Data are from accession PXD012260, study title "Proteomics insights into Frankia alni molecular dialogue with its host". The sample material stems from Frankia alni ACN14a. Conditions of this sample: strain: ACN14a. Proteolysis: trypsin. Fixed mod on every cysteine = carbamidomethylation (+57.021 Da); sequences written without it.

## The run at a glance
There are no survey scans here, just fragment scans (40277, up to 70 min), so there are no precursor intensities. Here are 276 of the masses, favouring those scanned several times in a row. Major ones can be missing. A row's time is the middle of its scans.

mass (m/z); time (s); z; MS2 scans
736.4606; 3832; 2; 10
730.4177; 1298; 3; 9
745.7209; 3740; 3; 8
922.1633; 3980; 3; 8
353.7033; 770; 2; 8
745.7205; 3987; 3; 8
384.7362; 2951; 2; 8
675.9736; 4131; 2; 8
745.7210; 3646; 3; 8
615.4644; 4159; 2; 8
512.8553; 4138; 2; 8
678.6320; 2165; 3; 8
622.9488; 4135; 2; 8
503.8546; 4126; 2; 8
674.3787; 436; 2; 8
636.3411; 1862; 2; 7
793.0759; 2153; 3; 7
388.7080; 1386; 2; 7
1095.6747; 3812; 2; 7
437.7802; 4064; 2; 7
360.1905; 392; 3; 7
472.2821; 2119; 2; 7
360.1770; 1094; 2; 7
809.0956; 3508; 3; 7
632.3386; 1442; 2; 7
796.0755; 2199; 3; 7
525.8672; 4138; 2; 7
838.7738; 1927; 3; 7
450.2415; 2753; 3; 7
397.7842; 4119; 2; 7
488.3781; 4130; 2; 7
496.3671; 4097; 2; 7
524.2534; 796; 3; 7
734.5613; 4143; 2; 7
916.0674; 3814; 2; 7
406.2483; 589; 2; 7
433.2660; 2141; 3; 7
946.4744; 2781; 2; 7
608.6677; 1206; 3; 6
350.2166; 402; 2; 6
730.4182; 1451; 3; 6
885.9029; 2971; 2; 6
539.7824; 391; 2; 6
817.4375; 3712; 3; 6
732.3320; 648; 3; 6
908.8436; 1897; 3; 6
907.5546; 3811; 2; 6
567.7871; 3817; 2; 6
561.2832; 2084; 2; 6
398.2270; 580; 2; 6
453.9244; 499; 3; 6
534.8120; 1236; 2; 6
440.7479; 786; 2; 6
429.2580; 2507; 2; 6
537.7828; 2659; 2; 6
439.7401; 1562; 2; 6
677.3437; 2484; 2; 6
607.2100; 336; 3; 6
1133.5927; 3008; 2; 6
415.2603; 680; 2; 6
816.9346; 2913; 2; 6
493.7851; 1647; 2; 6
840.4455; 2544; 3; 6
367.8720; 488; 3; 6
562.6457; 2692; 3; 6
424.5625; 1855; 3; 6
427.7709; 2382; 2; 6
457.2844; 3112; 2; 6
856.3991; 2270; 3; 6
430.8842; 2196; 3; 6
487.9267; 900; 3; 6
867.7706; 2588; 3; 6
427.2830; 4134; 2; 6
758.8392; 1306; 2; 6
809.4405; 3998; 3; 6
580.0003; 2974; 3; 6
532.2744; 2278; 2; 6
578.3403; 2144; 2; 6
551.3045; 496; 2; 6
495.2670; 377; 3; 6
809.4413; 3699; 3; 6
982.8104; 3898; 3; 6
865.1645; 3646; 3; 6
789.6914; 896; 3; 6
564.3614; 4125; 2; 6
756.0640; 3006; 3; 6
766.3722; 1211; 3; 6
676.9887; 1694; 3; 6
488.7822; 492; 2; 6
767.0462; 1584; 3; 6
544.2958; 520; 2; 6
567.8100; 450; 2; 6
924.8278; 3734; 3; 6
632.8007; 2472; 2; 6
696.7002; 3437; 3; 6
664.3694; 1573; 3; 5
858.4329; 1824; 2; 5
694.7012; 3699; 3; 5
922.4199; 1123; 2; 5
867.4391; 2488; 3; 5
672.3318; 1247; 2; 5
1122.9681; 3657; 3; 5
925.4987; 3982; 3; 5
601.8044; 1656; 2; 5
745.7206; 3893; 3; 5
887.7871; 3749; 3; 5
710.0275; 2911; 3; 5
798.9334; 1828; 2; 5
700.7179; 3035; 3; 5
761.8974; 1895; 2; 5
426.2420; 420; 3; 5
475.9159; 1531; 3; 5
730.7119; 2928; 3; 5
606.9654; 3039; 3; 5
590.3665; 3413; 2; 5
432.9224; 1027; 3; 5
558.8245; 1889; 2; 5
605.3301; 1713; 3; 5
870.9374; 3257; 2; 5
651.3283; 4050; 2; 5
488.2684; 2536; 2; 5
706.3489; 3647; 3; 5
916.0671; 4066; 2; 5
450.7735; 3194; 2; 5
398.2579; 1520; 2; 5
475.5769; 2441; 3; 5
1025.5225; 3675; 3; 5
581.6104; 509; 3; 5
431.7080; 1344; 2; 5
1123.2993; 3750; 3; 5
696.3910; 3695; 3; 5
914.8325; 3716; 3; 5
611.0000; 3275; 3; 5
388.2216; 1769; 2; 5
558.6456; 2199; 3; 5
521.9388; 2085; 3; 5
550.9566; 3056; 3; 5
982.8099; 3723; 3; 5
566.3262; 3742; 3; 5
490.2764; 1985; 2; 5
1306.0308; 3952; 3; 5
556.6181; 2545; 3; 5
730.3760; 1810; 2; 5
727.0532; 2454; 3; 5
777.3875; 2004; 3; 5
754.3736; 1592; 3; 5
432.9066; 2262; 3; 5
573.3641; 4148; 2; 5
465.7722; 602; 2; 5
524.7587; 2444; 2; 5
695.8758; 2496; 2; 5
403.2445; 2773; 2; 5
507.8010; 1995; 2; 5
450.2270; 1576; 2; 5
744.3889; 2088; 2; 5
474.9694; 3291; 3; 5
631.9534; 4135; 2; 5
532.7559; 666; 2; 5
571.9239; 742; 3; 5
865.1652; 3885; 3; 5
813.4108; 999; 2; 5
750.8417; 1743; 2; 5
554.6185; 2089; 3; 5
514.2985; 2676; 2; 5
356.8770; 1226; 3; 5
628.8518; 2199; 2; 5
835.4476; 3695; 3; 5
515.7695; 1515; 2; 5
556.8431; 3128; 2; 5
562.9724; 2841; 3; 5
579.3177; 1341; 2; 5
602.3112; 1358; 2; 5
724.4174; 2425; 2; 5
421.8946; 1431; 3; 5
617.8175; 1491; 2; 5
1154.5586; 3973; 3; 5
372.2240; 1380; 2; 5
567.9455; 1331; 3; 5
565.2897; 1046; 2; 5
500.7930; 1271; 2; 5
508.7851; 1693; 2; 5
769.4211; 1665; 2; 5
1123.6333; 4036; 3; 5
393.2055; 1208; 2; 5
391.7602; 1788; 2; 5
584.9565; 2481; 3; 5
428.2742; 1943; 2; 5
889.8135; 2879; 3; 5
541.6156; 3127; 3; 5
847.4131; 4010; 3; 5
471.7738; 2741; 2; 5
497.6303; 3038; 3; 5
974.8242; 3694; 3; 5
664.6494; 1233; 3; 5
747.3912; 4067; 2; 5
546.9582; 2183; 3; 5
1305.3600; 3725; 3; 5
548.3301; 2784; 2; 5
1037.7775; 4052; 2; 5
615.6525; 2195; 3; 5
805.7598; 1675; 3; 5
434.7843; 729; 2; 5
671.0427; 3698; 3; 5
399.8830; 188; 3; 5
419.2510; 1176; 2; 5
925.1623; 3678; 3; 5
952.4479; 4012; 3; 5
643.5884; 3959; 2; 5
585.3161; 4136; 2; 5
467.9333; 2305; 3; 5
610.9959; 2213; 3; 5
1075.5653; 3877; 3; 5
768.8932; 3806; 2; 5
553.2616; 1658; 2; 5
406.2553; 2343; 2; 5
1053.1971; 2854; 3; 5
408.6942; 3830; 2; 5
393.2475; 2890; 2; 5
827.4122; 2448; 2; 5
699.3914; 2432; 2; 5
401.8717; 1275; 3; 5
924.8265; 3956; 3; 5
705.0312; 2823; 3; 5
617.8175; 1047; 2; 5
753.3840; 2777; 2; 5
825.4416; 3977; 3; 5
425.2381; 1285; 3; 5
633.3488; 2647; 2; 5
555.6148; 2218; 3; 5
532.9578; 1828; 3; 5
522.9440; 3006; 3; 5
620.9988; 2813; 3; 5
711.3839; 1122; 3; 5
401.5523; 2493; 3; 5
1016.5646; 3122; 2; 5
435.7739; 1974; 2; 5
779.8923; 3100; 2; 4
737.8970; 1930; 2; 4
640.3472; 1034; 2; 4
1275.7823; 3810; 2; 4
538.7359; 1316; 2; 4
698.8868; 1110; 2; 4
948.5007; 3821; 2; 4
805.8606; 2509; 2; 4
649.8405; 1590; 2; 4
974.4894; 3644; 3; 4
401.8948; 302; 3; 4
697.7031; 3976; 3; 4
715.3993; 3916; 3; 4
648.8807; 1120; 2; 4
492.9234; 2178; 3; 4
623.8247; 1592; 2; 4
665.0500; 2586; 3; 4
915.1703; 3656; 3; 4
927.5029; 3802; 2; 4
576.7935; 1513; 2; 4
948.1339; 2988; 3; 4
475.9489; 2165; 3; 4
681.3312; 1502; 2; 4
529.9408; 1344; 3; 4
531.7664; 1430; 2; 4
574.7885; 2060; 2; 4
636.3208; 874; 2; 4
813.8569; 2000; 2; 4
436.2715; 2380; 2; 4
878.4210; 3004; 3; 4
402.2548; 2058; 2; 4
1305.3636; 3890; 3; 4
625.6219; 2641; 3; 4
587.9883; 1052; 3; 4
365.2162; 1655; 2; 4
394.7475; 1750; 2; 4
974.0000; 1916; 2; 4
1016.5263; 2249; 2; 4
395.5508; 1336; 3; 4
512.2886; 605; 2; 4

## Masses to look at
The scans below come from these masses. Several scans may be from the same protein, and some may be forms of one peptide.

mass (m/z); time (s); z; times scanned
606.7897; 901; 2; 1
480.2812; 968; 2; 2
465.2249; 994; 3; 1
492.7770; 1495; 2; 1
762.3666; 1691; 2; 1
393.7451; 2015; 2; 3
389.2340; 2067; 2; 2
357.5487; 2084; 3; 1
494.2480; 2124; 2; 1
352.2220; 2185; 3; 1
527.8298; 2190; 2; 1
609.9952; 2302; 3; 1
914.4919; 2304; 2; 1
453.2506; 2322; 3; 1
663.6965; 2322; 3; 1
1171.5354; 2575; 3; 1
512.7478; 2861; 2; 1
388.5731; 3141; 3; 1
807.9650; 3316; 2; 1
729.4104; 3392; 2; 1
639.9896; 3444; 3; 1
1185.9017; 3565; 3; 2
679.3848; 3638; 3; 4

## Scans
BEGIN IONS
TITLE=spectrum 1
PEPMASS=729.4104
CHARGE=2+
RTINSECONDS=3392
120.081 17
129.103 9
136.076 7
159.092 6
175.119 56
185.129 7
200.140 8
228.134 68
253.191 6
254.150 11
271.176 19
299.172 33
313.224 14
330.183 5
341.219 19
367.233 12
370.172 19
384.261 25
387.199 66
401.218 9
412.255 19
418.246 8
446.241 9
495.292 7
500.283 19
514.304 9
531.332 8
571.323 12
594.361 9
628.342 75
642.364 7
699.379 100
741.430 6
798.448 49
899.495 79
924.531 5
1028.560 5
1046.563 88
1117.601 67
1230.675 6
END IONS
Fragment matches: 699.379 -> y7+; 1046.563 -> y10+; 899.495 -> y9+; 628.342 -> y6+; 228.134 -> b3+; 1117.601 -> y11+; 387.199 -> y3+; 175.119 -> y1+; 798.448 -> y8+; 299.172 -> internal VAGA; 384.261 -> a5+; 500.283 -> y4+; 412.255 -> b5+; 370.172 -> y3-NH3+; 341.219 -> b4+; 120.081 -> immonium F; 313.224 -> a4+; 571.323 -> y5+; 200.140 -> a3+; 642.364 -> b7-H2O+; 185.129 -> internal LA; 741.430 -> b8-H2O+; 1230.675 -> y12+; 1028.560 -> y10-H2O+
Peptide call: GGLLAFTVAGAIPDR (99%)

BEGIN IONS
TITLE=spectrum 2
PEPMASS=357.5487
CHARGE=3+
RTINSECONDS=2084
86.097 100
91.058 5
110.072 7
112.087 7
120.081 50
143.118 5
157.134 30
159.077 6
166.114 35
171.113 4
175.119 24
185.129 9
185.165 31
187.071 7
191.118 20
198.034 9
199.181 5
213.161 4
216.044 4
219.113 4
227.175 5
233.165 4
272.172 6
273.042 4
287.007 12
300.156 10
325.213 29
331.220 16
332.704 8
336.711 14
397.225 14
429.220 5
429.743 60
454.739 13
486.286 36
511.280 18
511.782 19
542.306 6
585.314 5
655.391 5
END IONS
Fragment matches: 86.097 -> immonium L/I; 429.743 -> y7++; 486.286 -> y8++; 166.114 -> y2++; 185.165 -> a2+; 175.119 -> y1+; 331.220 -> y2+; 336.711 -> y5++; 300.156 -> internal LGE; 187.071 -> internal GE; 112.087 -> immonium R-NH3; 159.077 -> internal GE-CO; 542.306 -> y4-NH3+; 199.181 -> internal LL-CO; 429.220 -> y3-NH3+; 655.391 -> y5-NH3+; 227.175 -> internal LL; 143.118 -> internal LG-CO; 171.113 -> internal LG; 213.161 -> b2+
Peptide call: VLGELLDRR (99%)

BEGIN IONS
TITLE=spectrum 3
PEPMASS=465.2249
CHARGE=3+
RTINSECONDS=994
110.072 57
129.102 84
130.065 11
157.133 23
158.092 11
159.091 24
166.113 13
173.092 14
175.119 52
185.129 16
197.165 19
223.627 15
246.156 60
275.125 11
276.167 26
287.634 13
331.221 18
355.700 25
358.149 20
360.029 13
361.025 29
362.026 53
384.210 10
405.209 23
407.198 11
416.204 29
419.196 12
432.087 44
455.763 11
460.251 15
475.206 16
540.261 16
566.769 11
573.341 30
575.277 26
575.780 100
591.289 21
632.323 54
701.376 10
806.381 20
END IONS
Fragment matches: 110.072 -> immonium H; 175.119 -> y1+; 276.167 -> y2+; 159.091 -> immonium W; 405.209 -> y3+; 591.289 -> y4+; 806.381 -> y7+; 475.206 -> b4+; 173.092 -> a2+; 287.634 -> y4-NH3++; 158.092 -> y1-NH3+
Peptide call: AEHHIGGTWETR (99%)

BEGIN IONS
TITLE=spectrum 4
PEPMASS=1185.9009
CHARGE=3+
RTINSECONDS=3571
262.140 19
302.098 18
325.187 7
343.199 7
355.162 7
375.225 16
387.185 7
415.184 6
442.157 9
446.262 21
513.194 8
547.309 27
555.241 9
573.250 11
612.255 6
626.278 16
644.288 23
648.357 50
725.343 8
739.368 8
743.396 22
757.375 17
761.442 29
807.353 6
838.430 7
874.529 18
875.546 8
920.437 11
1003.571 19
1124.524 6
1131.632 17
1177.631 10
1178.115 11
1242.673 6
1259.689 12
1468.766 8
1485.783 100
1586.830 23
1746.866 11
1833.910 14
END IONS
Fragment matches: 1485.783 -> y13+; 648.357 -> y6+; 761.442 -> y7+; 547.309 -> y5+; 1586.830 -> y14+; 644.288 -> b7+; 743.396 -> y13++; 446.262 -> y4+; 262.140 -> y2+; 1003.571 -> y9+; 874.529 -> y8+; 302.098 -> b3+; 1131.632 -> y10+; 757.375 -> b8+; 375.225 -> y3+; 626.278 -> b7-H2O+; 1833.910 -> y16+; 1259.689 -> y11+; 920.437 -> b9+; 1746.866 -> y15+; 573.250 -> b6+; 555.241 -> b6-H2O+; 725.343 -> internal PEQQEL; 1468.766 -> y13-NH3+; 739.368 -> b8-H2O+; 355.162 -> internal PEQ; 343.199 -> internal ISAA; 415.184 -> b4+; 1124.524 -> b11+
Peptide call: ADDISAALYFGVAANDQSCTPEQQELLTTALDK (99%)

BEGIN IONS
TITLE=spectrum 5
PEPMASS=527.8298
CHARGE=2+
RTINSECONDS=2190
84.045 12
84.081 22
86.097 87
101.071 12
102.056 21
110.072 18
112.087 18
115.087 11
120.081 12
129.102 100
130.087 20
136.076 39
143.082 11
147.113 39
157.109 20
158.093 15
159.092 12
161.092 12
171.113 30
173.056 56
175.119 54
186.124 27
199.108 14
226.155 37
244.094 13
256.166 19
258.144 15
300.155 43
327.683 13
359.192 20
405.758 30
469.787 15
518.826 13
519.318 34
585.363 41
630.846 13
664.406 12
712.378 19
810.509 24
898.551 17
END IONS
Fragment matches: 86.097 -> immonium L/I; 175.119 -> y1+; 519.318 -> prec-NH3++; 157.109 -> y1-H2O+; 112.087 -> immonium R-NH3; 898.551 -> y8+; 158.093 -> y1-NH3+; 518.826 -> prec-H2O++; 120.081 -> immonium F
Peptide call: RPIFVPIGR (90%)

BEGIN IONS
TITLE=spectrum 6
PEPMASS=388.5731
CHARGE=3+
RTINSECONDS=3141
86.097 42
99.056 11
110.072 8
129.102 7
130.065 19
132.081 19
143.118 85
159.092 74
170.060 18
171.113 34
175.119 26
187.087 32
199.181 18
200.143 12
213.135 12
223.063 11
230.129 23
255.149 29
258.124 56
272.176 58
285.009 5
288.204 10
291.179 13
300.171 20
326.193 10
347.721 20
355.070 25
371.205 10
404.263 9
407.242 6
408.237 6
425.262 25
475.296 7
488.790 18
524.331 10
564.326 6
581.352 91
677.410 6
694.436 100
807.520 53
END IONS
Fragment matches: 694.436 -> y6+; 581.352 -> y5+; 143.118 -> a2+; 159.092 -> immonium W; 272.176 -> internal WL-CO; 258.124 -> internal AW; 807.520 -> y7+; 86.097 -> immonium L/I; 171.113 -> b2+; 175.119 -> y1+; 425.262 -> y3+; 230.129 -> internal AW-CO; 347.721 -> y6++; 300.171 -> internal WL; 488.790 -> y8-NH3++; 291.179 -> y5++; 213.135 -> y3++; 524.331 -> y4+; 371.205 -> internal AWL; 288.204 -> y2+; 404.263 -> y7++; 110.072 -> immonium H; 407.242 -> internal LGVH; 677.410 -> y6-NH3+; 408.237 -> y3-NH3+; 564.326 -> y5-NH3+
Peptide call: VAWLLGVHLR (99%)

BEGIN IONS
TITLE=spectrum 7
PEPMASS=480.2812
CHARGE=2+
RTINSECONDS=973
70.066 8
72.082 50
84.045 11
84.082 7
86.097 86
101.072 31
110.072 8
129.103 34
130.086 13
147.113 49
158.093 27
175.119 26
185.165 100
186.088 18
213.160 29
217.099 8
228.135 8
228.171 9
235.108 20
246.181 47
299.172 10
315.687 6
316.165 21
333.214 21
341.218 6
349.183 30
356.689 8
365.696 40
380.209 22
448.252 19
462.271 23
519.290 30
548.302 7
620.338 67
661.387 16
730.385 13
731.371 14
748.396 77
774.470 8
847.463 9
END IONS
Fragment matches: 86.097 -> immonium L/I; 147.113 -> y1+; 129.103 -> y1-H2O+; 158.093 -> a2+; 186.088 -> b2+; 661.387 -> y6+; 130.086 -> y1-NH3+; 299.172 -> b3+; 774.470 -> y7+; 548.302 -> y5+; 84.082 -> immonium K-NH3
Peptide call: NAILDASKK (98%)
Probable co-eluting peptide: IVQTAVSSR [z=2] - 175.119 -> y1+; 213.160 -> b2+; 341.218 -> b3+; 349.183 -> y3+; 448.252 -> y4+; 519.290 -> y5+; 620.338 -> y6+; 748.396 -> y7+; 847.463 -> y8+

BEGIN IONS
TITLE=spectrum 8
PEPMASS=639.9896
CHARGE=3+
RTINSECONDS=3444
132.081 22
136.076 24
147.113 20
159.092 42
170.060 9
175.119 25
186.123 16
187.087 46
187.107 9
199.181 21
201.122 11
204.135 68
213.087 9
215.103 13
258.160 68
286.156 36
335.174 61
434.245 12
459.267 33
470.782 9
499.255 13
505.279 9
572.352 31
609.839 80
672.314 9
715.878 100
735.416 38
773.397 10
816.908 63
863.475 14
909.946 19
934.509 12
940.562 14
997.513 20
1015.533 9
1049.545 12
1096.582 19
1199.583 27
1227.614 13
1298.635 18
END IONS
Fragment matches: 715.878 -> y13++; 609.839 -> y11++; 204.135 -> y2+; 258.160 -> a2+; 816.908 -> y15++; 335.174 -> y3+; 159.092 -> immonium W; 286.156 -> b2+; 147.113 -> y1+; 909.946 -> y16++; 186.123 -> y2-H2O+; 434.245 -> y4+; 773.397 -> y14++; 187.107 -> y2-NH3+; 213.087 -> internal DP; 505.279 -> y5+
Peptide call: VWSDPDLRAELMAVMGK (99%)

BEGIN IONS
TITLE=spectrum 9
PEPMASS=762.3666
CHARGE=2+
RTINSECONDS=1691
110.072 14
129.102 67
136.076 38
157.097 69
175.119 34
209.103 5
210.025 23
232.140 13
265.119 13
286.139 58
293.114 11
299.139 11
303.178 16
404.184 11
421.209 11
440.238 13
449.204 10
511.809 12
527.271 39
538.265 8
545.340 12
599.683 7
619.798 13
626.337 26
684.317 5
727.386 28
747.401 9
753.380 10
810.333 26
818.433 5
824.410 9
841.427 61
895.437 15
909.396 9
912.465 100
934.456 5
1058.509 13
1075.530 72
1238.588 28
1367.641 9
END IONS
Fragment matches: 912.465 -> y9+; 1075.530 -> y10+; 157.097 -> b2+; 129.102 -> a2+; 841.427 -> y8+; 286.139 -> b3+; 527.271 -> y5+; 136.076 -> immonium Y; 175.119 -> y1+; 1238.588 -> y11+; 727.386 -> y7+; 626.337 -> y6+; 303.178 -> y3+; 895.437 -> y9-NH3+; 110.072 -> immonium H; 619.798 -> y11++; 232.140 -> y2+; 1058.509 -> y10-NH3+; 265.119 -> internal EY-CO; 440.238 -> y4+; 421.209 -> a4+; 293.114 -> internal EY; 449.204 -> b4+; 1367.641 -> y12+; 824.410 -> y8-NH3+; 538.265 -> y10++; 684.317 -> y12++; 209.103 -> internal HA
Peptide call: GVEYYANTVSHAGR (99%)

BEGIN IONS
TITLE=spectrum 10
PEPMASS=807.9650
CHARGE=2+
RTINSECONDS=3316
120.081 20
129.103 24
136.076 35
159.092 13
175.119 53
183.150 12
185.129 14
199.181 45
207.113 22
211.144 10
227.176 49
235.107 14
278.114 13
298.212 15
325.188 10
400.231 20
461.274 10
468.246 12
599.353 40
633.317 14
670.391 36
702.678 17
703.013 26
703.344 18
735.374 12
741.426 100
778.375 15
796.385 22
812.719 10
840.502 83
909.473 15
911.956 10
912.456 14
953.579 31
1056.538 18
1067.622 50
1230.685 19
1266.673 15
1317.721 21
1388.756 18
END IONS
Fragment matches: 741.426 -> y7+; 840.502 -> y8+; 175.119 -> y1+; 1067.622 -> y10+; 227.176 -> b2+; 199.181 -> a2+; 599.353 -> y5+; 670.391 -> y6+; 136.076 -> immonium Y; 953.579 -> y9+; 1317.721 -> y12+; 1230.685 -> y11+; 1388.756 -> y13+; 298.212 -> b3+; 185.129 -> internal LA; 278.114 -> internal YN
Peptide call: LLASYNLVAAPVLDR (99%)

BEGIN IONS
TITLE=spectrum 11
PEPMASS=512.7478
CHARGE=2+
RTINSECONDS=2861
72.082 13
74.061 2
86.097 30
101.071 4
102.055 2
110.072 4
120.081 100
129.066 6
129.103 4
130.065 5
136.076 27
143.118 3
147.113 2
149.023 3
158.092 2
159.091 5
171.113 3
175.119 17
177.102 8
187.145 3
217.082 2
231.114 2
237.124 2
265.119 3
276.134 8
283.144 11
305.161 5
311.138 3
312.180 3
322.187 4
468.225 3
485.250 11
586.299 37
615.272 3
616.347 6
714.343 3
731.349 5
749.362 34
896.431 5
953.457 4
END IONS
Fragment matches: 120.081 -> immonium F; 586.299 -> y4+; 749.362 -> y5+; 136.076 -> immonium Y; 175.119 -> y1+; 485.250 -> y3+; 283.144 -> internal FY-CO; 276.134 -> b3+; 129.066 -> b2+; 305.161 -> y2-NH3+; 731.349 -> y5-H2O+; 896.431 -> y6+; 101.071 -> a2+; 322.187 -> y2+; 953.457 -> y7+; 311.138 -> internal FY; 265.119 -> internal YT; 468.225 -> y3-NH3+; 158.092 -> y1-NH3+; 74.061 -> immonium T; 237.124 -> internal YT-CO
Peptide call: AGFYTYFR (99%)

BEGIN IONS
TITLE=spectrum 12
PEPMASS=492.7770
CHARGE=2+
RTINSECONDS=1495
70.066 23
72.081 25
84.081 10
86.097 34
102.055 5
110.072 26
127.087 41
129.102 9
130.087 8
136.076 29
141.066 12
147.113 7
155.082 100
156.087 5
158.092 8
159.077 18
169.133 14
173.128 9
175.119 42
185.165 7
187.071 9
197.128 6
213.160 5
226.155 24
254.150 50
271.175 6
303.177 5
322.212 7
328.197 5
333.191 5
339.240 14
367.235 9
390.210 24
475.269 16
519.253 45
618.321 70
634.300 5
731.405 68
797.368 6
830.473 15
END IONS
Fragment matches: 155.082 -> b2+; 618.321 -> y6+; 731.405 -> y7+; 254.150 -> b3+; 519.253 -> y5+; 175.119 -> y1+; 127.087 -> a2+; 86.097 -> immonium L/I; 72.081 -> immonium V; 226.155 -> a3+; 390.210 -> y4+; 70.066 -> immonium P; 830.473 -> y8+; 339.240 -> a4+; 169.133 -> internal PV-CO; 367.235 -> b4+; 158.092 -> y1-NH3+; 185.165 -> internal VL-CO; 197.128 -> internal PV; 303.177 -> y3+; 213.160 -> internal VL; 102.055 -> immonium E; 156.087 -> b2+ isotope
Peptide call: GPVLVESGAR (99%)

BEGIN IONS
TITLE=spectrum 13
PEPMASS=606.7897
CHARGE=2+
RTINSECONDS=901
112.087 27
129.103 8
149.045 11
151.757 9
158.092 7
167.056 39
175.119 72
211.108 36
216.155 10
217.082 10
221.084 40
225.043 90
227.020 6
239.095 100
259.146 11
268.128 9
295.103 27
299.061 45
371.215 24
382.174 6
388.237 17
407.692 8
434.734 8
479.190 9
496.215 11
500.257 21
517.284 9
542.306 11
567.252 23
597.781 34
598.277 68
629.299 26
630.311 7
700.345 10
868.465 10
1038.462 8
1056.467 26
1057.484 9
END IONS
Fragment matches: nothing assigned
Peptide call: unidentified

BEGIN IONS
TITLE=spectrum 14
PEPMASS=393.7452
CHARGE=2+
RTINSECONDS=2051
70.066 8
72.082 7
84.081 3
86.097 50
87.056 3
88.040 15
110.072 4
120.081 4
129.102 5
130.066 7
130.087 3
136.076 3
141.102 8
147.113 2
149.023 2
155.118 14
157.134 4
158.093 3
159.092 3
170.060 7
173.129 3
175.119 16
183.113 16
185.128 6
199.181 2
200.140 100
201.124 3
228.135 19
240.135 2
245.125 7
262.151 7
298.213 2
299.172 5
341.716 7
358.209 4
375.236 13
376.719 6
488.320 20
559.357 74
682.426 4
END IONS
Fragment matches: 200.140 -> a2+; 559.357 -> y5+; 86.097 -> immonium L/I; 488.320 -> y4+; 228.135 -> b2+; 183.113 -> internal IS-H2O; 175.119 -> y1+; 375.236 -> y3+; 245.125 -> y2-NH3+; 262.151 -> y2+; 185.128 -> internal IA; 299.172 -> b3+; 358.209 -> y3-NH3+; 157.134 -> internal IA-CO; 201.124 -> internal IS; 87.056 -> a1+; 158.093 -> y1-NH3+; 173.129 -> internal IS-CO; 298.213 -> internal IAL
Peptide call: NIALISR (99%)

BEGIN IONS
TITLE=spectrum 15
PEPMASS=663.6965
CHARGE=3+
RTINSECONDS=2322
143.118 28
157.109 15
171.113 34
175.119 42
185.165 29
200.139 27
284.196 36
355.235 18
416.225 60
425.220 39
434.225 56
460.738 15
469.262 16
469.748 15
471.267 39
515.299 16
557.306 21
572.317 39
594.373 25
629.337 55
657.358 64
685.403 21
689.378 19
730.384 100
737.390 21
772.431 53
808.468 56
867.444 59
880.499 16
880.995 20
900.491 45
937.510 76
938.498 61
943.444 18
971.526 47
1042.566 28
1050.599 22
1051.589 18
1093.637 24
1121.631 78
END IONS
Fragment matches: 730.384 -> y7+; 1121.631 -> b11+; 937.510 -> b9+; 657.358 -> prec-H2O+++; 416.225 -> y4+; 867.444 -> y8+; 434.225 -> y8++; 808.468 -> b8+; 629.337 -> y6+; 175.119 -> y1+; 425.220 -> y8-H2O++; 171.113 -> internal AV; 143.118 -> internal AV-CO; 594.373 -> b6+; 1093.637 -> a11+; 1050.599 -> b10+; 737.390 -> b14++; 515.299 -> y5+; 469.262 -> b9++; 469.748 -> y9++; 157.109 -> y1-H2O+
Peptide call: RPAVAVVDELAHTNVPGSR selected as M+1 (99%)

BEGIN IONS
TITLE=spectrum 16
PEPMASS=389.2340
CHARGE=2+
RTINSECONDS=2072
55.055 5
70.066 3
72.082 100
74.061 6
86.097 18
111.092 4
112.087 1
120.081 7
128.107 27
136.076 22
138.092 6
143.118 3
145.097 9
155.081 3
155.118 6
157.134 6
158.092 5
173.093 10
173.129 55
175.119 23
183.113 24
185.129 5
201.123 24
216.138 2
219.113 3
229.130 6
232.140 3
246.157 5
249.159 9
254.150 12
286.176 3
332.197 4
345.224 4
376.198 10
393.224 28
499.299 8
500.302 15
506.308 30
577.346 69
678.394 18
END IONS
Fragment matches: 72.082 -> immonium V; 577.346 -> y5+; 173.129 -> a2+; 506.308 -> y4+; 393.224 -> y3+; 201.123 -> b2+; 183.113 -> b2-H2O+; 175.119 -> y1+; 678.394 -> y6+; 86.097 -> immonium L/I; 254.150 -> b3-H2O+; 376.198 -> y3-NH3+; 173.093 -> internal TA; 145.097 -> internal TA-CO; 120.081 -> immonium F; 74.061 -> immonium T; 157.134 -> internal AL-CO; 229.130 -> y2-NH3+; 246.157 -> y2+; 158.092 -> y1-NH3+; 185.129 -> internal AL; 332.197 -> internal ALF; 219.113 -> internal FA; 286.176 -> internal TAL; 155.081 -> internal TA-H2O; 112.087 -> immonium R-NH3
Peptide call: VTALFAR (99%)

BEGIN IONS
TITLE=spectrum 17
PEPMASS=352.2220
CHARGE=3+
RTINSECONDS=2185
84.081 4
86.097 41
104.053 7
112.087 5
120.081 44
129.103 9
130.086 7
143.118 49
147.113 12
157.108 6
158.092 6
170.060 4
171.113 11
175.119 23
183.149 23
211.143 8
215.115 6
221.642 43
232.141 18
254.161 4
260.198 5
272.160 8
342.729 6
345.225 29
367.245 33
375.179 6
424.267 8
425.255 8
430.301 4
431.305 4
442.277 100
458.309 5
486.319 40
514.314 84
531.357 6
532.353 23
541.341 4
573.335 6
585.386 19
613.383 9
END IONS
Fragment matches: 442.277 -> y4+; 514.314 -> b4+; 143.118 -> internal IG-CO; 120.081 -> immonium F; 221.642 -> y4++; 86.097 -> immonium L/I; 486.319 -> a4+; 367.245 -> b3+; 345.225 -> y3+; 183.149 -> internal PI-CO; 175.119 -> y1+; 585.386 -> a5+; 232.141 -> y2+; 171.113 -> internal IG; 613.383 -> b5+; 211.143 -> internal PI; 425.255 -> y4-NH3+; 424.267 -> y4-H2O+; 215.115 -> y2-NH3+; 158.092 -> y1-NH3+; 157.108 -> y1-H2O+; 112.087 -> immonium R-NH3; 254.161 -> b2+; 541.341 -> y5+
Peptide call: RPIFVPIGR (99%)

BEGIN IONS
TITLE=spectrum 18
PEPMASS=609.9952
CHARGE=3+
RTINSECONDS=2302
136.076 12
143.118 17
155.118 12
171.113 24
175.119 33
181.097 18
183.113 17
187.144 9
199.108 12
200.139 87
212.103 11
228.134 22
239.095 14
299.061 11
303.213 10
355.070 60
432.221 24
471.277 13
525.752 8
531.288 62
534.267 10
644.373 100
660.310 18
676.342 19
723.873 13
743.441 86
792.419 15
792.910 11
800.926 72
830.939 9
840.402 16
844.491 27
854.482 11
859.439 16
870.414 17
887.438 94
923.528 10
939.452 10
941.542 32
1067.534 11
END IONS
Fragment matches: 644.373 -> y5+; 887.438 -> b7+; 200.139 -> a2+; 743.441 -> y6+; 800.926 -> y13++; 531.288 -> y4+; 175.119 -> y1+; 941.542 -> y8+; 844.491 -> y7+; 432.221 -> y3+; 171.113 -> internal PT-CO; 228.134 -> b2+; 676.342 -> b5+; 181.097 -> internal PT-H2O; 870.414 -> b7-NH3+; 859.439 -> a7+; 792.419 -> y13-NH3++; 471.277 -> y8++; 136.076 -> immonium Y; 199.108 -> internal PT; 212.103 -> internal PN; 1067.534 -> b9-H2O+; 534.267 -> b9-H2O++; 923.528 -> y8-H2O+
Peptide call: NLYREPNPTVLVQER (99%)

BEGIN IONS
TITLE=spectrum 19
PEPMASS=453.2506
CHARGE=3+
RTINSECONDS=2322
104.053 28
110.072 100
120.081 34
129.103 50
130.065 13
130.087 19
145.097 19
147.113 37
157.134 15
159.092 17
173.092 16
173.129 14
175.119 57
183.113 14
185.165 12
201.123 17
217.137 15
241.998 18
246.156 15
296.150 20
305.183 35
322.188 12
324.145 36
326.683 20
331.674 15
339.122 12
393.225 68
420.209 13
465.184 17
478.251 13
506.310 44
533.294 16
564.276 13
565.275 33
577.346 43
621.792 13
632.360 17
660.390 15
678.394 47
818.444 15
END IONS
Compared with scan 16, the neutral mass is about 580.28 Da heavier. Recurring here: that scan's y1+, y2+, y3+, y4+, y5+ and y6+.
Fragment matches: 110.072 -> immonium H; 393.225 -> y3+; 175.119 -> y1+; 678.394 -> y6+; 506.310 -> y4+; 577.346 -> y5+; 324.145 -> b2+; 120.081 -> immonium F; 296.150 -> a2+; 145.097 -> internal TA-CO; 201.123 -> internal VT; 159.092 -> immonium W; 173.092 -> internal TA; 246.156 -> y2+; 331.674 -> b5-H2O++; 183.113 -> internal VT-H2O; 173.129 -> internal VT-CO
Peptide call: HWEKVTALFAR (99%)
Probable co-eluting peptide: LDGDHWVLDGTK [z=3] - 147.113 -> y1+; 305.183 -> y3+; 420.209 -> y4+; 533.294 -> y5+; 632.360 -> y6+; 818.444 -> y7+

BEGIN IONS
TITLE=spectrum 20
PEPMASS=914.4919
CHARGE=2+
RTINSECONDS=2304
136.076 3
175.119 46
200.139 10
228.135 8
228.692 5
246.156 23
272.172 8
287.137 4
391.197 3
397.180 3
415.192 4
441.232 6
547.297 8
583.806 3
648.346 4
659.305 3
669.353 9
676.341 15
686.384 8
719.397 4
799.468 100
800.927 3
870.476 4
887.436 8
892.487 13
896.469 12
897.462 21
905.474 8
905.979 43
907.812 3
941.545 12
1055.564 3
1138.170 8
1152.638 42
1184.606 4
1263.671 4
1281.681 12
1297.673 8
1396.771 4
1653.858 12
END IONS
The same neutral mass as scan 18, at another charge and at about the same time. Recurring here: scan 18's b2+, b5+, b7+, y1+, y8+ and y13++.
Fragment matches: 175.119 -> y1+; 905.979 -> prec-NH3++; 1152.638 -> y10+; 676.341 -> b5+; 1281.681 -> y11+; 1653.858 -> b14+; 941.545 -> y8+; 200.139 -> a2+; 228.135 -> b2+; 887.436 -> b7+; 547.297 -> b4+; 648.346 -> a5+; 1396.771 -> b12+; 415.192 -> y3-NH3+; 287.137 -> y2-NH3+; 1184.606 -> b10+; 1263.671 -> y11-H2O+; 719.397 -> y12++; 391.197 -> b3+; 136.076 -> immonium Y; 800.927 -> y13++; 583.806 -> b10-H2O++
Peptide call: NLYREPNPTVLVQER (99%)

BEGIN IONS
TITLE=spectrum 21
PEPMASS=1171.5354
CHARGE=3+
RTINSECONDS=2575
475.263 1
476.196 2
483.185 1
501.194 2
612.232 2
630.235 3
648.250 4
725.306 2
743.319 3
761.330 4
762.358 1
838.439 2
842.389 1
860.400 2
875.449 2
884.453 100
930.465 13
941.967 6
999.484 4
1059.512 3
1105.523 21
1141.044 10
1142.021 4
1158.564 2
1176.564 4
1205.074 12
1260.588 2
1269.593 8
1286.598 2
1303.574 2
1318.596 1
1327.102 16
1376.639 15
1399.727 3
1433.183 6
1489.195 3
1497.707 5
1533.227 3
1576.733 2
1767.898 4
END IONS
Fragment matches: 884.453 -> y17++; 1105.523 -> y21++; 1327.102 -> y26++; 1376.639 -> y27++; 930.465 -> y10+; 1205.074 -> y24++; 1141.044 -> y22++; 1269.593 -> y25++; 1433.183 -> y28++; 941.967 -> y18++; 1497.707 -> y29++; 761.330 -> b8+; 648.250 -> b7+; 999.484 -> y19++; 1767.898 -> y17+; 1176.564 -> y23++; 1059.512 -> y11+; 630.235 -> b7-H2O+; 743.319 -> b8-H2O+; 1533.227 -> y30++; 1399.727 -> y14+; 1489.195 -> y29-NH3++; 1576.733 -> y31++; 1158.564 -> y12+; 875.449 -> y17-H2O++; 1260.588 -> y25-H2O++; 860.400 -> b9+; 501.194 -> b6-H2O+; 1303.574 -> b14+; 842.389 -> b9-H2O+; 475.263 -> y5+; 1318.596 -> y26-NH3++
Peptide call: GDSTSAEIVDEGAAPDDDPRDLQVEPAGTETAAGR (99%)

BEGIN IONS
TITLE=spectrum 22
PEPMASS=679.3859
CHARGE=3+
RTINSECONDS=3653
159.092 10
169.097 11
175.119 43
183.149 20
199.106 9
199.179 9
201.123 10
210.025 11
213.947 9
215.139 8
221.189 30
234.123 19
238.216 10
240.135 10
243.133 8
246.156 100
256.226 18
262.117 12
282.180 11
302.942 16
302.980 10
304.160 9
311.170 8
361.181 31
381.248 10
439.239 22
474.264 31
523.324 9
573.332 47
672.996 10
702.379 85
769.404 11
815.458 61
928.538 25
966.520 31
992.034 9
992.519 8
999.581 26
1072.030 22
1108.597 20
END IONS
Fragment matches: 246.156 -> y2+; 702.379 -> y6+; 815.458 -> y7+; 573.332 -> y5+; 175.119 -> y1+; 474.264 -> y4+; 361.181 -> y3+; 966.520 -> b10+; 999.581 -> y9+; 928.538 -> y8+; 1108.597 -> b12+; 282.180 -> internal PAL; 169.097 -> internal AP; 381.248 -> internal PALV; 240.135 -> b3+; 523.324 -> b6+; 311.170 -> b4+; 215.139 -> internal LE-CO; 243.133 -> internal LE
Peptide call: AAPALVVQDTAALLEVLDAR (99%)

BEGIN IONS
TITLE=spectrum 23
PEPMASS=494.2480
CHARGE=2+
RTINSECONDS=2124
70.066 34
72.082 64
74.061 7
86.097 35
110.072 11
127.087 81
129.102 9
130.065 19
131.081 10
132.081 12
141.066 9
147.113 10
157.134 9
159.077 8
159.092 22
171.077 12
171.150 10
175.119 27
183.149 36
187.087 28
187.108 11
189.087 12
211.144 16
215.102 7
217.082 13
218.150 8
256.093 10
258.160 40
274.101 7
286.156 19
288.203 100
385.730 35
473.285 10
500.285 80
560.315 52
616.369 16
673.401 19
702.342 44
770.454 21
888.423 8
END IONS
Fragment matches: 288.203 -> y2+; 500.285 -> y4+; 72.082 -> immonium V; 702.342 -> y6+; 258.160 -> a2+; 86.097 -> immonium L/I; 70.066 -> immonium P; 175.119 -> y1+; 159.092 -> immonium W; 286.156 -> b2+; 888.423 -> y7+
Peptide call: VWSDPDLR (99%)
Probable co-eluting peptide: TDPLSGLQR [z=2] - 217.082 -> b2+; 473.285 -> y4+; 560.315 -> y5+; 673.401 -> y6+; 770.454 -> y7+

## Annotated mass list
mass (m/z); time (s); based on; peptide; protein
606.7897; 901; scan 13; unassigned; -
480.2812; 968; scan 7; NAILDASKK; HTH-type transcriptional regulator (Q0RJV5)
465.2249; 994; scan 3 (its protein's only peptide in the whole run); AEHHIGGTWETR; kdpD (rests on one peptide)
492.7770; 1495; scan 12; GPVLVESGAR; ATP-grasp domain-containing protein (Q0RGT9)
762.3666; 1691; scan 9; GVEYYANTVSHAGR; ATP-grasp domain-containing protein (Q0RGT9)
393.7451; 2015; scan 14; NIALISR; ATP-grasp domain-containing protein (Q0RGT9)
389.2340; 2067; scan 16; VTALFAR; Carboxymethylenebutenolidase (Q0RST8)
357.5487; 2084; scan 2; VLGELLDRR; Magnesium (Mg2+) transporter (Q0RCY0)
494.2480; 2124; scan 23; VWSDPDLR; Carboxymethylenebutenolidase (Q0RST8)
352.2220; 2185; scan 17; RPIFVPIGR; Magnesium (Mg2+) transporter (Q0RCY0)
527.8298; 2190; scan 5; RPIFVPIGR; Magnesium (Mg2+) transporter (Q0RCY0)
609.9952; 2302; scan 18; NLYREPNPTVLVQER; ATP-grasp domain-containing protein (Q0RGT9)
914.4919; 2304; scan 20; NLYREPNPTVLVQER; ATP-grasp domain-containing protein (Q0RGT9)
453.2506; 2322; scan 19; HWEKVTALFAR; Carboxymethylenebutenolidase (Q0RST8)
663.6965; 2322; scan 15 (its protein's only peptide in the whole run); RPAVAVVDELAHTNVPGSR selected as M+1; kdpD (rests on one peptide)
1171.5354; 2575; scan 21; GDSTSAEIVDEGAAPDDDPRDLQVEPAGTETAAGR; HTH-type transcriptional regulator (Q0RJV5)
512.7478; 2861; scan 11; AGFYTYFR; HTH-type transcriptional regulator (Q0RJV5)
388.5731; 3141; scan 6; VAWLLGVHLR; HTH-type transcriptional regulator (Q0RJV5)
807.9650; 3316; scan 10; LLASYNLVAAPVLDR; Magnesium (Mg2+) transporter (Q0RCY0)
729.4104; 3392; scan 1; GGLLAFTVAGAIPDR; Carboxymethylenebutenolidase (Q0RST8)
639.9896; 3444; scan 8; VWSDPDLRAELMAVMGK; Carboxymethylenebutenolidase (Q0RST8)
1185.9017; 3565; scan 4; ADDISAALYFGVAANDQSCTPEQQELLTTALDK; Carboxymethylenebutenolidase (Q0RST8)
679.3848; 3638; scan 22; AAPALVVQDTAALLEVLDAR; Carboxymethylenebutenolidase (Q0RST8)

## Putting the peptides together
- Scans 1, 4, 8, 16, 19, 22 and 23: 7 peptides of Carboxymethylenebutenolidase (FRAAL0697, Q0RST8). These scans cover residues 80-116, 132-146, 170-202 and 234-244 of its 249 residues.
- Scans 2, 5, 10 and 17: 3 peptides of Magnesium (Mg2+) transporter (FRAAL6070, Q0RCY0). These scans cover residues 48-56, 86-94 and 361-375 of its 438 residues.
- Scans 3 and 15: 2 peptides of histidine kinase (kdpD, Q0RF14). These scans cover residues 106-124 and 243-254 of its 880 residues.
- Scans 6, 7, 11 and 21: 4 peptides of HTH-type transcriptional regulator (FRAAL3562, Q0RJV5). These scans cover residues 2-36, 46-54, 78-85 and 162-171 of its 225 residues.
- Scans 9, 12, 14, 18 and 20: 4 peptides of ATP-grasp domain-containing protein (FRAAL4655, Q0RGT9). These scans cover residues 175-189, 192-205, 270-279 and 327-333 of its 407 residues.